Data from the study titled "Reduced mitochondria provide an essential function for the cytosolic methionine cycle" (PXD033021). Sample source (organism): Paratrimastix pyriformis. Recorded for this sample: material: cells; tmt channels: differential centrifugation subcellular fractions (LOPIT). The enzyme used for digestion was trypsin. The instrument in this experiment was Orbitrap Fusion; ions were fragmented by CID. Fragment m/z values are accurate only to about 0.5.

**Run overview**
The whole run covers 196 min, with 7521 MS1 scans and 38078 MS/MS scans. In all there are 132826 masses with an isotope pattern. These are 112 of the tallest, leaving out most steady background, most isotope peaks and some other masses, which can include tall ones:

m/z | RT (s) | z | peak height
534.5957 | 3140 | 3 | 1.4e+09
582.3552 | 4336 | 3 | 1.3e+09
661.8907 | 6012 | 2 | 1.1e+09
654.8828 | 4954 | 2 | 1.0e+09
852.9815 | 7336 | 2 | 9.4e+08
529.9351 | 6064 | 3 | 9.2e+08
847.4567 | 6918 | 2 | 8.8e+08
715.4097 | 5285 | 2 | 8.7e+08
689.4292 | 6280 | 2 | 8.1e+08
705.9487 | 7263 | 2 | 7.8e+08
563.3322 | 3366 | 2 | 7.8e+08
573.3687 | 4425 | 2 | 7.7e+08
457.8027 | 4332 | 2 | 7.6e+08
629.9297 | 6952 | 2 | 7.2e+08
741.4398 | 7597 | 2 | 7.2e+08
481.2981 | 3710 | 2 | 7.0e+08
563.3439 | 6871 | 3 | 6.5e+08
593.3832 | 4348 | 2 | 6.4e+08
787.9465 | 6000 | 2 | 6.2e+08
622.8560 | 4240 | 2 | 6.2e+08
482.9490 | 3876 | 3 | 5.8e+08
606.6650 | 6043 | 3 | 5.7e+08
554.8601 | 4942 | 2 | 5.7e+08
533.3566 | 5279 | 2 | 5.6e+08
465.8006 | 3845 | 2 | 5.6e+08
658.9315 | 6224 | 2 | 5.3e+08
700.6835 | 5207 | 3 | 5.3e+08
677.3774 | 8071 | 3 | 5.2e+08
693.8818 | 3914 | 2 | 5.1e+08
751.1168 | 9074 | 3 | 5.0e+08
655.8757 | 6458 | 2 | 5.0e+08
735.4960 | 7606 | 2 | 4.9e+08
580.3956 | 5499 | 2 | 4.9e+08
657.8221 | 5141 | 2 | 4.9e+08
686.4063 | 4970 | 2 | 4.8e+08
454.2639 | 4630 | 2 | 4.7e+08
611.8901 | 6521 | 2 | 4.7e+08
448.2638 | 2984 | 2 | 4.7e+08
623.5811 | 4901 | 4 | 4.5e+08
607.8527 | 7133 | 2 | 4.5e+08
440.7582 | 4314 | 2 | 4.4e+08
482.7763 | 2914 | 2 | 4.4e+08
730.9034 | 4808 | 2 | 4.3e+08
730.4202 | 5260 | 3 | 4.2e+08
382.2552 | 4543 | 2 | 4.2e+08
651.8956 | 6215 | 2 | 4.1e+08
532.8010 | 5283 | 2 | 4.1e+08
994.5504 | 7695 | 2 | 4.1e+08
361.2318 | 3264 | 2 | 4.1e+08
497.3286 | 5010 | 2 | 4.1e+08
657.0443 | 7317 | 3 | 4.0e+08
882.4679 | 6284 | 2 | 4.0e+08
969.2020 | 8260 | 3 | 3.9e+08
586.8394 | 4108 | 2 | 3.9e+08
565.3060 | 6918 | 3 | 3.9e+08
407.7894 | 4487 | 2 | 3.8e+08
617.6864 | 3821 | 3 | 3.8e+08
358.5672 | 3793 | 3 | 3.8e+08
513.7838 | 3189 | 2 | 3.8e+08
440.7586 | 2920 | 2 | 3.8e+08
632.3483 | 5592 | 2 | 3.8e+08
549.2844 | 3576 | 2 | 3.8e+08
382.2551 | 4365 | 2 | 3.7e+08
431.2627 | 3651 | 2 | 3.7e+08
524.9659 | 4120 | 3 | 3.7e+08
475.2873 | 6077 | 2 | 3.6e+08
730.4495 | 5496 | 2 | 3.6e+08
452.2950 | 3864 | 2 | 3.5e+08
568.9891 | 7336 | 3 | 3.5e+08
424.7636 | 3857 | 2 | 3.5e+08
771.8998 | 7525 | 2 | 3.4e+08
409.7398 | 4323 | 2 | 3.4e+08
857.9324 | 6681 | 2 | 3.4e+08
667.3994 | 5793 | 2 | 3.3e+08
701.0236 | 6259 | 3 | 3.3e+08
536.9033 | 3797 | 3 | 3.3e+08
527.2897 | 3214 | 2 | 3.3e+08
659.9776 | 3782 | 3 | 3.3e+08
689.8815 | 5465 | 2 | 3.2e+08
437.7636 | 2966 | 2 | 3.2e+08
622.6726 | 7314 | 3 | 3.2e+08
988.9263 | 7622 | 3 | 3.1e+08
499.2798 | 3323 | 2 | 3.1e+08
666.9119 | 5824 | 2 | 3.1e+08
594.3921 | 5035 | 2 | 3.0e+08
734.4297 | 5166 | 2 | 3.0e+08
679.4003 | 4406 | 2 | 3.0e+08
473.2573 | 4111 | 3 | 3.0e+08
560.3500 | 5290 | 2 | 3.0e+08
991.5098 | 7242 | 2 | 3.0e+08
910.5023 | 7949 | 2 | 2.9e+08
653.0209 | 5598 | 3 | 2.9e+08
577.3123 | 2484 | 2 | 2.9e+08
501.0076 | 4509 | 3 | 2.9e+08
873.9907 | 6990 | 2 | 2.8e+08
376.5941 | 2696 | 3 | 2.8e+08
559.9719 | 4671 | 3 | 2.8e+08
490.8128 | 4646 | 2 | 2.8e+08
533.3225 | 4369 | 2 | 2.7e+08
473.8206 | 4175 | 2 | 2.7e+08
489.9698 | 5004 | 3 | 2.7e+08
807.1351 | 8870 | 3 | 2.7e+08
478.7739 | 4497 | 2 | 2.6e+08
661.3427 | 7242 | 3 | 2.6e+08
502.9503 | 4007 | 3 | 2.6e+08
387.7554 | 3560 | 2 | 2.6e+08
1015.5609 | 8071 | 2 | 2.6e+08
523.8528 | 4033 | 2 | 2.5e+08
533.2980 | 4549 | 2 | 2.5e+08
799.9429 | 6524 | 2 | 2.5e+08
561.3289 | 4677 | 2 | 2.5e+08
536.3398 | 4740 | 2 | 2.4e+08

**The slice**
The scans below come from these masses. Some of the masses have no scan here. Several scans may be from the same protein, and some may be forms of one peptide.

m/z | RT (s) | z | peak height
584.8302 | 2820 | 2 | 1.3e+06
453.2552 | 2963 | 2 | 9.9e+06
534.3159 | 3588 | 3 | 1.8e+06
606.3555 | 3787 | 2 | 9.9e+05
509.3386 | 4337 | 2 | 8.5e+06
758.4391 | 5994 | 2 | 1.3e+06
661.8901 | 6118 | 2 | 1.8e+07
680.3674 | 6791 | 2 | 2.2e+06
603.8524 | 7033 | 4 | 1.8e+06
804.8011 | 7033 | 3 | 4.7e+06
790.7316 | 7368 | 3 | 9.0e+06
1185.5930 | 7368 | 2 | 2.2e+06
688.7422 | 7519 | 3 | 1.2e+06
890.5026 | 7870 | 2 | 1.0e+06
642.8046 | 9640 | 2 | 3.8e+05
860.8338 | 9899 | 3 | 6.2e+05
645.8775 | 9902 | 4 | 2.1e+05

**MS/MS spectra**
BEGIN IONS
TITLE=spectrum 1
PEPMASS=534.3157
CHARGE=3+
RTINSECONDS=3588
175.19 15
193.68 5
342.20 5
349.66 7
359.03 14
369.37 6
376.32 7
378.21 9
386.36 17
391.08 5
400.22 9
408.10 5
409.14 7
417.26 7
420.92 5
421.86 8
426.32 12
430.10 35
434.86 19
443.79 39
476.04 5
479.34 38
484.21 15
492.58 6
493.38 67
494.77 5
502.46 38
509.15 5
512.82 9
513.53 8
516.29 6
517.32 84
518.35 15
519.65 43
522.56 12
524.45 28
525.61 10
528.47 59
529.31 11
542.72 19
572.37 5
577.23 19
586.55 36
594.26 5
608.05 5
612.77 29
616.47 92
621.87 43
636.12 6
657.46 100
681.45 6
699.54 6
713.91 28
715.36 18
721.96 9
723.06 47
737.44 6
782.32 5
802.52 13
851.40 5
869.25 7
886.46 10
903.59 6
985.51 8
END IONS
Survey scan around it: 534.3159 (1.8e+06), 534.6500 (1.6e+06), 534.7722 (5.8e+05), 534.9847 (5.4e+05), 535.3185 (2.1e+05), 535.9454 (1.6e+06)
First choice: [TMT6plex]-RPAGSTSVVSAALR 99%
Source protein: Protein HGH1 homolog (PAPYR_3998, A0ABQ8UNR0)
Assigned peaks: 175.19 y1, 193.68 b1(2+), 342.20 y3-NH3, 386.36 b1, 400.22 b6(2+), 430.10 y4, 434.86 b7-H2O(2+), 443.79 b7(2+), 484.21 b8-H2O(2+), 493.38 b8(2+), 517.32 y5, 518.35 y5+i, 524.45 y11(2+), 528.47 prec-H2O(3+), 542.72 b9(2+), 586.55 b10(2+), 612.77 b11-H2O(2+), 616.47 y6, 621.87 b11(2+), 657.46 b12(2+), 681.45 b5-NH3, 713.91 b13(2+), 715.36 y7, 802.52 y8, 886.46 b7, 903.59 y9, 985.51 b8

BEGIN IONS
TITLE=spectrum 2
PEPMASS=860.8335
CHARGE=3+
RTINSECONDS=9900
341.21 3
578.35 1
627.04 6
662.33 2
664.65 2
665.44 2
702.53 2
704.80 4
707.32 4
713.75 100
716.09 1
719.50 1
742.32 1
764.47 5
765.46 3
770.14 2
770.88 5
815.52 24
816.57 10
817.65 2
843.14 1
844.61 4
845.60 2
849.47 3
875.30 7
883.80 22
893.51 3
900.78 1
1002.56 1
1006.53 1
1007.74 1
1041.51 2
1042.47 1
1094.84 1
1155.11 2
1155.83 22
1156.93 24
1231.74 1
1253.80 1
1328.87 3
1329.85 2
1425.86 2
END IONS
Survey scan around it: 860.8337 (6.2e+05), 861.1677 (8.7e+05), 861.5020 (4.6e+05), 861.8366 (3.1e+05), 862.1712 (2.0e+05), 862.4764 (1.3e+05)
First choice: [TMT6plex]-VLFLIPENPPPQLEGPFSK[TMT6plex] 99%
Source protein: non-specific serine/threonine protein kinase (PAPYR_1020, A0ABQ8UW92)
Assigned peaks: 627.04 b9(2+), 702.53 b4, 707.32 y4, 713.75 y11(2+), 764.47 y5, 765.46 y5+i, 770.88 y12(2+), 815.52 b5, 816.57 b5+i, 844.61 b13(2+), 883.80 y14(2+), 893.51 y6, 1041.51 b7, 1042.47 b7+i, 1155.83 b8, 1231.74 y9, 1328.87 y10, 1329.85 y10+i, 1425.86 y11

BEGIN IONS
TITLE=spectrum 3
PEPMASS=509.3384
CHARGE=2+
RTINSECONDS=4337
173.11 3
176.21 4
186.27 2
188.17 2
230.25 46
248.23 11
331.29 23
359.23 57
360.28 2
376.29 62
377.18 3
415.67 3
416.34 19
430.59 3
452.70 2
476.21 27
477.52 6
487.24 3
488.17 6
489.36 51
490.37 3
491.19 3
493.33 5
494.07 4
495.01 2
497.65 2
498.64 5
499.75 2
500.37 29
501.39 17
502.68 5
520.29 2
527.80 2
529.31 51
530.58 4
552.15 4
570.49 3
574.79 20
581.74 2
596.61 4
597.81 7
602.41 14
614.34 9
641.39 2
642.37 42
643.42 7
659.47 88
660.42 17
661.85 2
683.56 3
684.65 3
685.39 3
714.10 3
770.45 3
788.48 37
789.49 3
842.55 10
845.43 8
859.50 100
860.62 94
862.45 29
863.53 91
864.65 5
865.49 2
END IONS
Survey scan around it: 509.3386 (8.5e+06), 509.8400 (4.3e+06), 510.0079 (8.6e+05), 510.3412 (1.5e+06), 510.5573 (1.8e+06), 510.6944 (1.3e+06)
First choice: none found

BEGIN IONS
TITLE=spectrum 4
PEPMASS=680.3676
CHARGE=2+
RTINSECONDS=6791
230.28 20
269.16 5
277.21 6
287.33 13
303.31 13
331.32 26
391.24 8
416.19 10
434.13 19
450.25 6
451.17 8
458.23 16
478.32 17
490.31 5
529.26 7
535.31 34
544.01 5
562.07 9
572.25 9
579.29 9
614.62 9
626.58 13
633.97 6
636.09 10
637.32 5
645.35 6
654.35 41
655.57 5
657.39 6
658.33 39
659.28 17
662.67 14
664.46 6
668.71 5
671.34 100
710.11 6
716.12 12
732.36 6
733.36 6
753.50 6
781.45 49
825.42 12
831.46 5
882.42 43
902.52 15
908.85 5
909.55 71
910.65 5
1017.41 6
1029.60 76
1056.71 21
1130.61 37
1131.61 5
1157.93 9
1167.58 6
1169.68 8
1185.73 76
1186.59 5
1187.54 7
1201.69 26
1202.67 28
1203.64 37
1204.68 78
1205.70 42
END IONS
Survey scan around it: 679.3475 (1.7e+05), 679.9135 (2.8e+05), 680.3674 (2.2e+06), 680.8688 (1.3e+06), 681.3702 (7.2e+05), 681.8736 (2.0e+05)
First choice: [TMT6plex]-TFGFVQFER 99%
Source protein: RNA recognition motif domain (PAPYR_1198, A0ABQ8UXD5)
Assigned peaks: 303.31 a1, 331.32 b1, 450.25 a2, 451.17 y3, 478.32 b2, 535.31 b3, 579.29 y4, 664.46 b4-H2O, 671.34 prec-H2O(2+), 753.50 a5, 781.45 b5, 825.42 y6, 882.42 y7, 909.55 b6, 910.65 b6+i, 1029.60 y8, 1056.71 b7, 1167.58 b8-H2O, 1185.73 b8, 1186.59 b8+i

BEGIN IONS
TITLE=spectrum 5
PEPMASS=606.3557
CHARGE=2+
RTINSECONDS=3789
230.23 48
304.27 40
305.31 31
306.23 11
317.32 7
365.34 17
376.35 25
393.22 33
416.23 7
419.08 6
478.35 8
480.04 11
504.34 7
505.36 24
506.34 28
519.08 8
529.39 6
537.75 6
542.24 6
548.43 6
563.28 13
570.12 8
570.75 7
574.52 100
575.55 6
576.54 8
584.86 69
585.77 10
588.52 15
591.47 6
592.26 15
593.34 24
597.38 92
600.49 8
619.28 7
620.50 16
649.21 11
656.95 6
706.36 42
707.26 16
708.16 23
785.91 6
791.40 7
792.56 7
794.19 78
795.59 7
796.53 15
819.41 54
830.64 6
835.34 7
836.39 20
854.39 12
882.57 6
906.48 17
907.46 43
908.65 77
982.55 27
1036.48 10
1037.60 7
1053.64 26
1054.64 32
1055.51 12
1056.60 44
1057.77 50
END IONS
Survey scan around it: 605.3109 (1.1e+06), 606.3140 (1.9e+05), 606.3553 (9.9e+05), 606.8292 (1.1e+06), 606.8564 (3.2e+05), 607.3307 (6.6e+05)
First choice: [TMT6plex]-YLGGSEK[TMT6plex] 99%
Source protein: Pre-mRNA-splicing factor CWC26 (PAPYR_2436, A0ABQ8UUZ6)
Assigned peaks: 365.34 a1, 376.35 y1, 393.22 b1, 478.35 a2, 505.36 y2, 506.34 b2, 563.28 b3, 592.26 y3, 597.38 prec-H2O(2+), 620.50 b4, 649.21 y4, 706.36 y5, 707.26 y5+i, 819.41 y6, 836.39 b6

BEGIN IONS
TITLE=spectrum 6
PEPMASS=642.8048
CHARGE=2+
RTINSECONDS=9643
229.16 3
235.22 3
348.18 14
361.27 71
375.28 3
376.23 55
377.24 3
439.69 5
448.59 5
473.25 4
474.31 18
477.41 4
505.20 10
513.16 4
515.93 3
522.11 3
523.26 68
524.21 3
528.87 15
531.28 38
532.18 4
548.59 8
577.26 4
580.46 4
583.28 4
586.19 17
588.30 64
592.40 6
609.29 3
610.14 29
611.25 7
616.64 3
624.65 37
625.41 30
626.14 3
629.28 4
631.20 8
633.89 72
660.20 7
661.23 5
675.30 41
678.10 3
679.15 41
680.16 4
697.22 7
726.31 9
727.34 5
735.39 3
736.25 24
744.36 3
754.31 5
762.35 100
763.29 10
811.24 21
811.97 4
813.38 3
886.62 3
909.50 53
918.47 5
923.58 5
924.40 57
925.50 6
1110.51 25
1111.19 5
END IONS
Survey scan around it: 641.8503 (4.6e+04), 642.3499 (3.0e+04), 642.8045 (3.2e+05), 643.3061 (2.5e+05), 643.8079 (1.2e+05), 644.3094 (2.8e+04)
First choice: [Acetyl]-ADFFSSGGLWR 99%
Source protein: Autophagy protein 5 (PAPYR_3143, A0ABQ8UMW9)
Assigned peaks: 229.16 b2, 348.18 a3, 361.27 y2, 376.23 b3, 377.24 b3+i, 474.31 y3, 505.20 b4-H2O, 523.26 b4, 524.21 b4+i, 528.87 y9(2+), 531.28 y4, 532.18 y4+i, 586.19 y10(2+), 588.30 y5, 610.14 b5, 611.25 b5+i, 633.89 prec-H2O(2+), 675.30 y6, 697.22 b6, 726.31 a7, 736.25 b7-H2O, 744.36 y7-H2O, 754.31 b7, 762.35 y7, 763.29 y7+i, 811.24 b8, 909.50 y8, 924.40 b9, 925.50 b9+i, 1110.51 b10

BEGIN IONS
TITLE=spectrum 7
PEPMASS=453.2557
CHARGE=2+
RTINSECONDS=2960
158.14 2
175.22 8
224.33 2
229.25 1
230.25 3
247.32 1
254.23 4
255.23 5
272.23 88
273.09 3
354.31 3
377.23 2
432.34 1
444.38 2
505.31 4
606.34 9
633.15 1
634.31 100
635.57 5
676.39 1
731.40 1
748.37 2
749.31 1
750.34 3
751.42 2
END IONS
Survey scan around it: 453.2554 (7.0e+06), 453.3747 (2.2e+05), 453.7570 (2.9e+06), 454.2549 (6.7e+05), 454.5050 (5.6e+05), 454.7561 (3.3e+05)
First choice: no peptide assigned

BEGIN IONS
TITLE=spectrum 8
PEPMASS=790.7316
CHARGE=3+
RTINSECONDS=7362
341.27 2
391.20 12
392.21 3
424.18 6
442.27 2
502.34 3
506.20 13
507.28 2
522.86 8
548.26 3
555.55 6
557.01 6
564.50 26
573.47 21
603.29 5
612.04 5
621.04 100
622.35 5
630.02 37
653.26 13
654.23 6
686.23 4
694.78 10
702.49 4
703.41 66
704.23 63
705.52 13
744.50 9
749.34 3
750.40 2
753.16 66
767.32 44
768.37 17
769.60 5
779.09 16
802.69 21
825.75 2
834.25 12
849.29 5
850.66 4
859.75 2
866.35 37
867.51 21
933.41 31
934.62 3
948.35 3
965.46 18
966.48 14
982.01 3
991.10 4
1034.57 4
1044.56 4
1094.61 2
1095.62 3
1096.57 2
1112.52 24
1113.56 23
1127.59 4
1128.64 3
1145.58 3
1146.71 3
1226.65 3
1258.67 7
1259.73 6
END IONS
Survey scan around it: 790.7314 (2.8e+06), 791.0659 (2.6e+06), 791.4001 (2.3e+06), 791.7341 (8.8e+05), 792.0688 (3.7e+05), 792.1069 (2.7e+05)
First choice: [TMT6plex]-SANTTPNETLFVVNFDSER 99%
Source protein: RNA recognition motif domain (PAPYR_1198, A0ABQ8UXD5)
Assigned peaks: 391.20 y3, 392.21 y3+i, 502.34 b3, 506.20 y4, 507.28 y4+i, 564.50 b9-H2O(2+), 573.47 b9(2+), 603.29 b4, 621.04 b10-H2O(2+), 630.02 b10(2+), 653.26 y5, 654.23 y5+i, 703.41 b11(2+), 749.34 y6-H2O, 753.16 b12(2+), 767.32 y6, 768.37 y6+i, 802.69 b13(2+), 834.25 y14(2+), 866.35 y7, 867.51 y7+i, 933.41 b15(2+), 965.46 y8, 966.48 y8+i, 1044.56 b8, 1112.52 y9, 1145.58 b9, 1258.67 b10, 1259.73 b10+i

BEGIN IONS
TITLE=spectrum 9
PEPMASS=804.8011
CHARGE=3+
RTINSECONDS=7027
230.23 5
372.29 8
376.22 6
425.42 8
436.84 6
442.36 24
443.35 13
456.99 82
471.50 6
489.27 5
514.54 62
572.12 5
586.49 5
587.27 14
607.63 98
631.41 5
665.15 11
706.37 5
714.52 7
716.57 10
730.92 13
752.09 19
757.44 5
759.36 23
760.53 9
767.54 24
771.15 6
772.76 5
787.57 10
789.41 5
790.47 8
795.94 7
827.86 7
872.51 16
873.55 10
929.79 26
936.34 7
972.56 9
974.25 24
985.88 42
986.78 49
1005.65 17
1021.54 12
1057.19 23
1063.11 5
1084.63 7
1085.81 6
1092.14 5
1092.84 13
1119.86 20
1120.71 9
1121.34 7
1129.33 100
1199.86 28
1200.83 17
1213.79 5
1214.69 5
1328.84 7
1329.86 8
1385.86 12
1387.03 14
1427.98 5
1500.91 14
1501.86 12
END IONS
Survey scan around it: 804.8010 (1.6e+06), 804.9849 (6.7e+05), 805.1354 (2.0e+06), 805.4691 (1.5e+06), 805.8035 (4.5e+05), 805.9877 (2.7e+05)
First choice: [TMT6plex]-AAASTQILVDADDK[TMT6plex]IPGLR 99%
Source protein: NADH:flavin oxidoreductase (PAPYR_9173, A0ABQ8UEL7)
Assigned peaks: 372.29 b2, 442.36 y4, 456.99 y6(2+), 514.54 y12(3+) or y7(2+), 572.12 y8(2+), 607.63 y9(2+), 631.41 b5, 665.15 y10(2+), 714.52 y11(2+), 759.36 b6, 760.53 b6+i, 771.15 y12(2+), 827.86 y13(2+), 872.51 b7, 873.55 b7+i, 929.79 b14(2+), 1021.54 y17(2+), 1063.11 b17(2+), 1084.63 b9, 1085.81 b9+i, 1119.86 b18(2+), 1199.86 b10, 1200.83 b10+i, 1213.79 y9, 1214.69 y9+i, 1328.84 y10, 1385.86 b12, 1427.98 y11, 1500.91 b13, 1501.86 b13+i

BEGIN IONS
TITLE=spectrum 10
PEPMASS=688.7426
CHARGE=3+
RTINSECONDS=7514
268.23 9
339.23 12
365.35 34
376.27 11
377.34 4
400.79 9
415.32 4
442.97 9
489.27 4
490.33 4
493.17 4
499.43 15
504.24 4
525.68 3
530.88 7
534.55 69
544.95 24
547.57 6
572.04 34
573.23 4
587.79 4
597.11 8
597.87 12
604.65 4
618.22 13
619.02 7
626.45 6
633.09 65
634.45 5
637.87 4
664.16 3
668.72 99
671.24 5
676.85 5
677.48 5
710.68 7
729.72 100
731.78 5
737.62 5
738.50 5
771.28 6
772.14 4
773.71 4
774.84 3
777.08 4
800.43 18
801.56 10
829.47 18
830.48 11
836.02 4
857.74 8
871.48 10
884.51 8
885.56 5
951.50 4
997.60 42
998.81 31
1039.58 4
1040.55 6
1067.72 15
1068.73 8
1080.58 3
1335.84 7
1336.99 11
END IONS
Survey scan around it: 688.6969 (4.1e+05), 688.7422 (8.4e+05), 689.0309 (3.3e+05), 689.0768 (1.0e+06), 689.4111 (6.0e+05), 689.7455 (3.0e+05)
First choice: [TMT6plex]-ELPSDLLPVAAPQQK[TMT6plex] 99%
Source protein: Pre-mRNA-splicing factor CWC26 (PAPYR_2436, A0ABQ8UUZ6)
Assigned peaks: 365.35 y4(2+), 376.27 y1, 377.34 y1+i, 400.79 y5(2+), 442.97 b6(2+), 490.33 b7-H2O(2+), 499.43 b7(2+), 504.24 y2, 534.55 y8(2+), 633.09 b10(2+), 668.72 b11(2+), 729.72 y4, 771.28 b5, 800.43 y5, 801.56 y5+i, 836.02 b14-H2O(2+), 871.48 y6, 884.51 b6, 885.56 b6+i, 997.60 b7, 1067.72 y8, 1068.73 y8+i, 1335.84 b11

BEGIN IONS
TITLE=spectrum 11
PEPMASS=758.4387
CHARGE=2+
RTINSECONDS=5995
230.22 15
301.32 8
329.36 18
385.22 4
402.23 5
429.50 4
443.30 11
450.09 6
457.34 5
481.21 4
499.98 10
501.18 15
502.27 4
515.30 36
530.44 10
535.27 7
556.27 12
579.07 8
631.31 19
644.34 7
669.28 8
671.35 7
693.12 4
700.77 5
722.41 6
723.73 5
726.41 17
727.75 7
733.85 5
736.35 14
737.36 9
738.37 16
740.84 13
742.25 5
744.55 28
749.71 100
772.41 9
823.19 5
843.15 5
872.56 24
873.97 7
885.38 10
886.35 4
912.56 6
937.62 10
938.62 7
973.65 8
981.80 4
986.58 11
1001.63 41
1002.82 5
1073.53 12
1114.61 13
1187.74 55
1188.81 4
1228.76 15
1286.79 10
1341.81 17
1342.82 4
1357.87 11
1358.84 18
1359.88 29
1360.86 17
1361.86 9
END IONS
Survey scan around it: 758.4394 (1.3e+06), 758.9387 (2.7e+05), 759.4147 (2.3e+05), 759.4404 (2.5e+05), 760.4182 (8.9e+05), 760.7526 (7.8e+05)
First choice: [TMT6plex]-VNSTLQELNLR 99%
Source protein: Uncharacterized protein (PAPYR_2277, A0ABQ8UQ15)
Assigned peaks: 301.32 a1, 329.36 b1, 385.22 y3-NH3, 402.23 y3, 443.30 b2, 515.30 y4, 530.44 b3, 631.31 b4, 644.34 y5, 726.41 b5-H2O, 744.55 b5, 749.71 prec-H2O(2+), 772.41 y6, 872.56 b6, 885.38 y7, 886.35 y7+i, 973.65 a7, 986.58 y8, 1001.63 b7, 1002.82 b7+i, 1073.53 y9, 1114.61 b8, 1187.74 y10, 1188.81 y10+i, 1228.76 b9, 1341.81 b10, 1342.82 b10+i

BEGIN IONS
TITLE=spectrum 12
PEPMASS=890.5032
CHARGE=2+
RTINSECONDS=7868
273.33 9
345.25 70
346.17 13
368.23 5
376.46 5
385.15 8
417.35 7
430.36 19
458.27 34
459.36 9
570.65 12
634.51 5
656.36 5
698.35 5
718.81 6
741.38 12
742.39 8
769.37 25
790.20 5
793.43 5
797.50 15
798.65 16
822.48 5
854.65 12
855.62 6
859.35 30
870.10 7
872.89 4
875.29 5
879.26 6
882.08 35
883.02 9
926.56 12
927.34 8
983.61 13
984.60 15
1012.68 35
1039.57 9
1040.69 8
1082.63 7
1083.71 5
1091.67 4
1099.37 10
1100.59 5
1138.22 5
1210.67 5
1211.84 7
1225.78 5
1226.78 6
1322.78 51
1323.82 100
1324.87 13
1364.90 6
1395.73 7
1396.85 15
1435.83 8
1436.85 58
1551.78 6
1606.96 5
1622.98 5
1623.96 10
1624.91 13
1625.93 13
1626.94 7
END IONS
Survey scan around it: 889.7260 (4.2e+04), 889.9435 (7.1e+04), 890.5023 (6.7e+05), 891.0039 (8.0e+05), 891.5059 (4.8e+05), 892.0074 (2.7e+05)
First choice: [TMT6plex]-DLPWLEVQGQPLR 99%
Source protein: Autophagy protein 5 (PAPYR_3143, A0ABQ8UMW9)
Assigned peaks: 345.25 b1, 368.23 y3-NH3, 385.15 y3, 430.36 a2, 458.27 b2, 459.36 b2+i, 698.35 y6, 741.38 b4, 797.50 y7, 854.65 b5, 855.62 b5+i, 926.56 y8, 983.61 b6, 1039.57 y9, 1082.63 b7, 1083.71 b7+i, 1210.67 b8, 1225.78 y10, 1322.78 y11, 1395.73 b10, 1435.83 y12

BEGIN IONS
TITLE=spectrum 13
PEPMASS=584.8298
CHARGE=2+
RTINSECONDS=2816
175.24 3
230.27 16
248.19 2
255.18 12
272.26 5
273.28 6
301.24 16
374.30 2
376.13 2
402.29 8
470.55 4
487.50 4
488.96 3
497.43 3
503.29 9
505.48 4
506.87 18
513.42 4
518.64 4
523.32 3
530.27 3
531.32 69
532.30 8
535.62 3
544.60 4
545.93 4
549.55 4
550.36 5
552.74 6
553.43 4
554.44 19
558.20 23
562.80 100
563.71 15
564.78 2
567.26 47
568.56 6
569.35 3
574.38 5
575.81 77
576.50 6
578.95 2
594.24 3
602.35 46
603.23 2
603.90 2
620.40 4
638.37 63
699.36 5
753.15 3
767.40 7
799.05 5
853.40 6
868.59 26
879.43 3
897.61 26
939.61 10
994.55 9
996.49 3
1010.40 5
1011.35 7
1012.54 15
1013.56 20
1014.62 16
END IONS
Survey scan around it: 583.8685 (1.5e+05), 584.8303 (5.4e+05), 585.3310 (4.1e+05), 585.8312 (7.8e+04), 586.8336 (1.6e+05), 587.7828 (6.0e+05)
First choice: [TMT6plex]-ATEAPPTPR 99%
Source protein: RNA recognition motif domain (PAPYR_1198, A0ABQ8UXD5)
Assigned peaks: 175.24 y1, 255.18 y2-NH3, 272.26 y2, 273.28 a1, 301.24 b1, 374.30 a2, 402.29 b2, 503.29 a3, 513.42 b3-H2O, 531.32 b3, 532.30 b3+i, 550.36 y5-NH3, 567.26 y5, 574.38 a4, 575.81 prec-H2O(2+), 602.35 b4, 603.23 b4+i, 620.40 y6-H2O, 638.37 y6, 699.36 b5, 767.40 y7, 868.59 y8, 879.43 b7-H2O, 897.61 b7, 994.55 b8

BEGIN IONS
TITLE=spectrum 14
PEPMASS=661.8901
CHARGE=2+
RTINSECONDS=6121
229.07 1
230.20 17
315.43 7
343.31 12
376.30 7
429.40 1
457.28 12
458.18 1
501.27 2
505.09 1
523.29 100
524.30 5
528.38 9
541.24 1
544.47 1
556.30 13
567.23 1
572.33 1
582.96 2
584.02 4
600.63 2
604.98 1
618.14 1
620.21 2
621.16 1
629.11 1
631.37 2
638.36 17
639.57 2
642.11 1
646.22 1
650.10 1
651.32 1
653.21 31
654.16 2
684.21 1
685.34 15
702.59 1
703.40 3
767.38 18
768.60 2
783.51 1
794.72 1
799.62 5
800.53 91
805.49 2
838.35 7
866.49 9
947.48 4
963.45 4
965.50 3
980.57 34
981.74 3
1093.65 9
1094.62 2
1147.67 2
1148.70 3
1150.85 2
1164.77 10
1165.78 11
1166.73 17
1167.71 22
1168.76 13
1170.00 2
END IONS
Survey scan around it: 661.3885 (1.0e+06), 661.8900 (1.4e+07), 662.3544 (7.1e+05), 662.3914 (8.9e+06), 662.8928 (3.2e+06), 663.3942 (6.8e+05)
First choice: [TMT6plex]-INVEDFK[TMT6plex] 99%
Source protein: NADH:flavin oxidoreductase (PAPYR_9173, A0ABQ8UEL7)
Assigned peaks: 343.31 b1, 376.30 y1, 457.28 b2, 458.18 b2+i, 523.29 y2, 524.30 y2+i, 528.38 a3, 556.30 b3, 638.36 y3, 653.21 prec-H2O(2+), 685.34 b4, 767.38 y4, 800.53 b5, 866.49 y5, 947.48 b6, 963.45 y6-NH3, 980.57 y6, 981.74 y6+i

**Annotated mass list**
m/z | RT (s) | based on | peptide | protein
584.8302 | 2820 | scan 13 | [TMT6plex]-ATEAPPTPR | RNA recognition motif domain (A0ABQ8UXD5)
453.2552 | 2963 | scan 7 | not assigned | -
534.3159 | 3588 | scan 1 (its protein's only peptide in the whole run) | [TMT6plex]-RPAGSTSVVSAALR | Protein HGH1 homolog (A0ABQ8UNR0) (rests on one peptide)
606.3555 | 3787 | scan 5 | [TMT6plex]-YLGGSEK[TMT6plex] | Pre-mRNA-splicing factor CWC26 (A0ABQ8UUZ6)
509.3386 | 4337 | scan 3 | not assigned | -
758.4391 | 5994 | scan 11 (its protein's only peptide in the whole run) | [TMT6plex]-VNSTLQELNLR | Uncharacterized protein (A0ABQ8UQ15) (rests on one peptide)
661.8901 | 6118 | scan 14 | [TMT6plex]-INVEDFK[TMT6plex] | NADH:flavin oxidoreductase (A0ABQ8UEL7)
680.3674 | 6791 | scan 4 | [TMT6plex]-TFGFVQFER | RNA recognition motif domain (A0ABQ8UXD5)
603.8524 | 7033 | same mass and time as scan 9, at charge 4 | [TMT6plex]-AAASTQILVDADDK[TMT6plex]IPGLR | NADH:flavin oxidoreductase (A0ABQ8UEL7)
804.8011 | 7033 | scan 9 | [TMT6plex]-AAASTQILVDADDK[TMT6plex]IPGLR | NADH:flavin oxidoreductase (A0ABQ8UEL7)
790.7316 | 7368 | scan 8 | [TMT6plex]-SANTTPNETLFVVNFDSER | RNA recognition motif domain (A0ABQ8UXD5)
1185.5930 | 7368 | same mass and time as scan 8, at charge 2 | [TMT6plex]-SANTTPNETLFVVNFDSER | RNA recognition motif domain (A0ABQ8UXD5)
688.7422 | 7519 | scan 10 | [TMT6plex]-ELPSDLLPVAAPQQK[TMT6plex] | Pre-mRNA-splicing factor CWC26 (A0ABQ8UUZ6)
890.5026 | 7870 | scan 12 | [TMT6plex]-DLPWLEVQGQPLR | Autophagy protein 5 (A0ABQ8UMW9)
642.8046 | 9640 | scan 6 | [Acetyl]-ADFFSSGGLWR | Autophagy protein 5 (A0ABQ8UMW9)
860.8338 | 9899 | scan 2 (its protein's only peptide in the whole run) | [TMT6plex]-VLFLIPENPPPQLEGPFSK[TMT6plex] | non-specific serine/threonine protein kinase (A0ABQ8UW92) (rests on one peptide)
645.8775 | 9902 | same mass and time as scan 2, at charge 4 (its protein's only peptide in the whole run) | [TMT6plex]-VLFLIPENPPPQLEGPFSK[TMT6plex] | non-specific serine/threonine protein kinase (A0ABQ8UW92) (rests on one peptide)

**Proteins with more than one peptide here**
- Scans 4, 8 and 13: 3 peptides of RNA recognition motif domain (PAPYR_1198, A0ABQ8UXD5). These scans cover residues 92-110, 137-145 and 342-350 of its 359 residues.
- Scans 5 and 10: 2 peptides of Pre-mRNA-splicing factor CWC26 (PAPYR_2436, A0ABQ8UUZ6). These scans cover residues 12-18 and 71-85 of its 471 residues.
- Scans 6 and 12: 2 peptides of Autophagy protein 5 (PAPYR_3143, A0ABQ8UMW9). These scans cover residues 2-12 and 71-83 of its 302 residues.
- Scans 9 and 14: 2 peptides of NADH:flavin oxidoreductase (PAPYR_9173, A0ABQ8UEL7). These scans cover residues 176-194 and 313-319 of its 539 residues.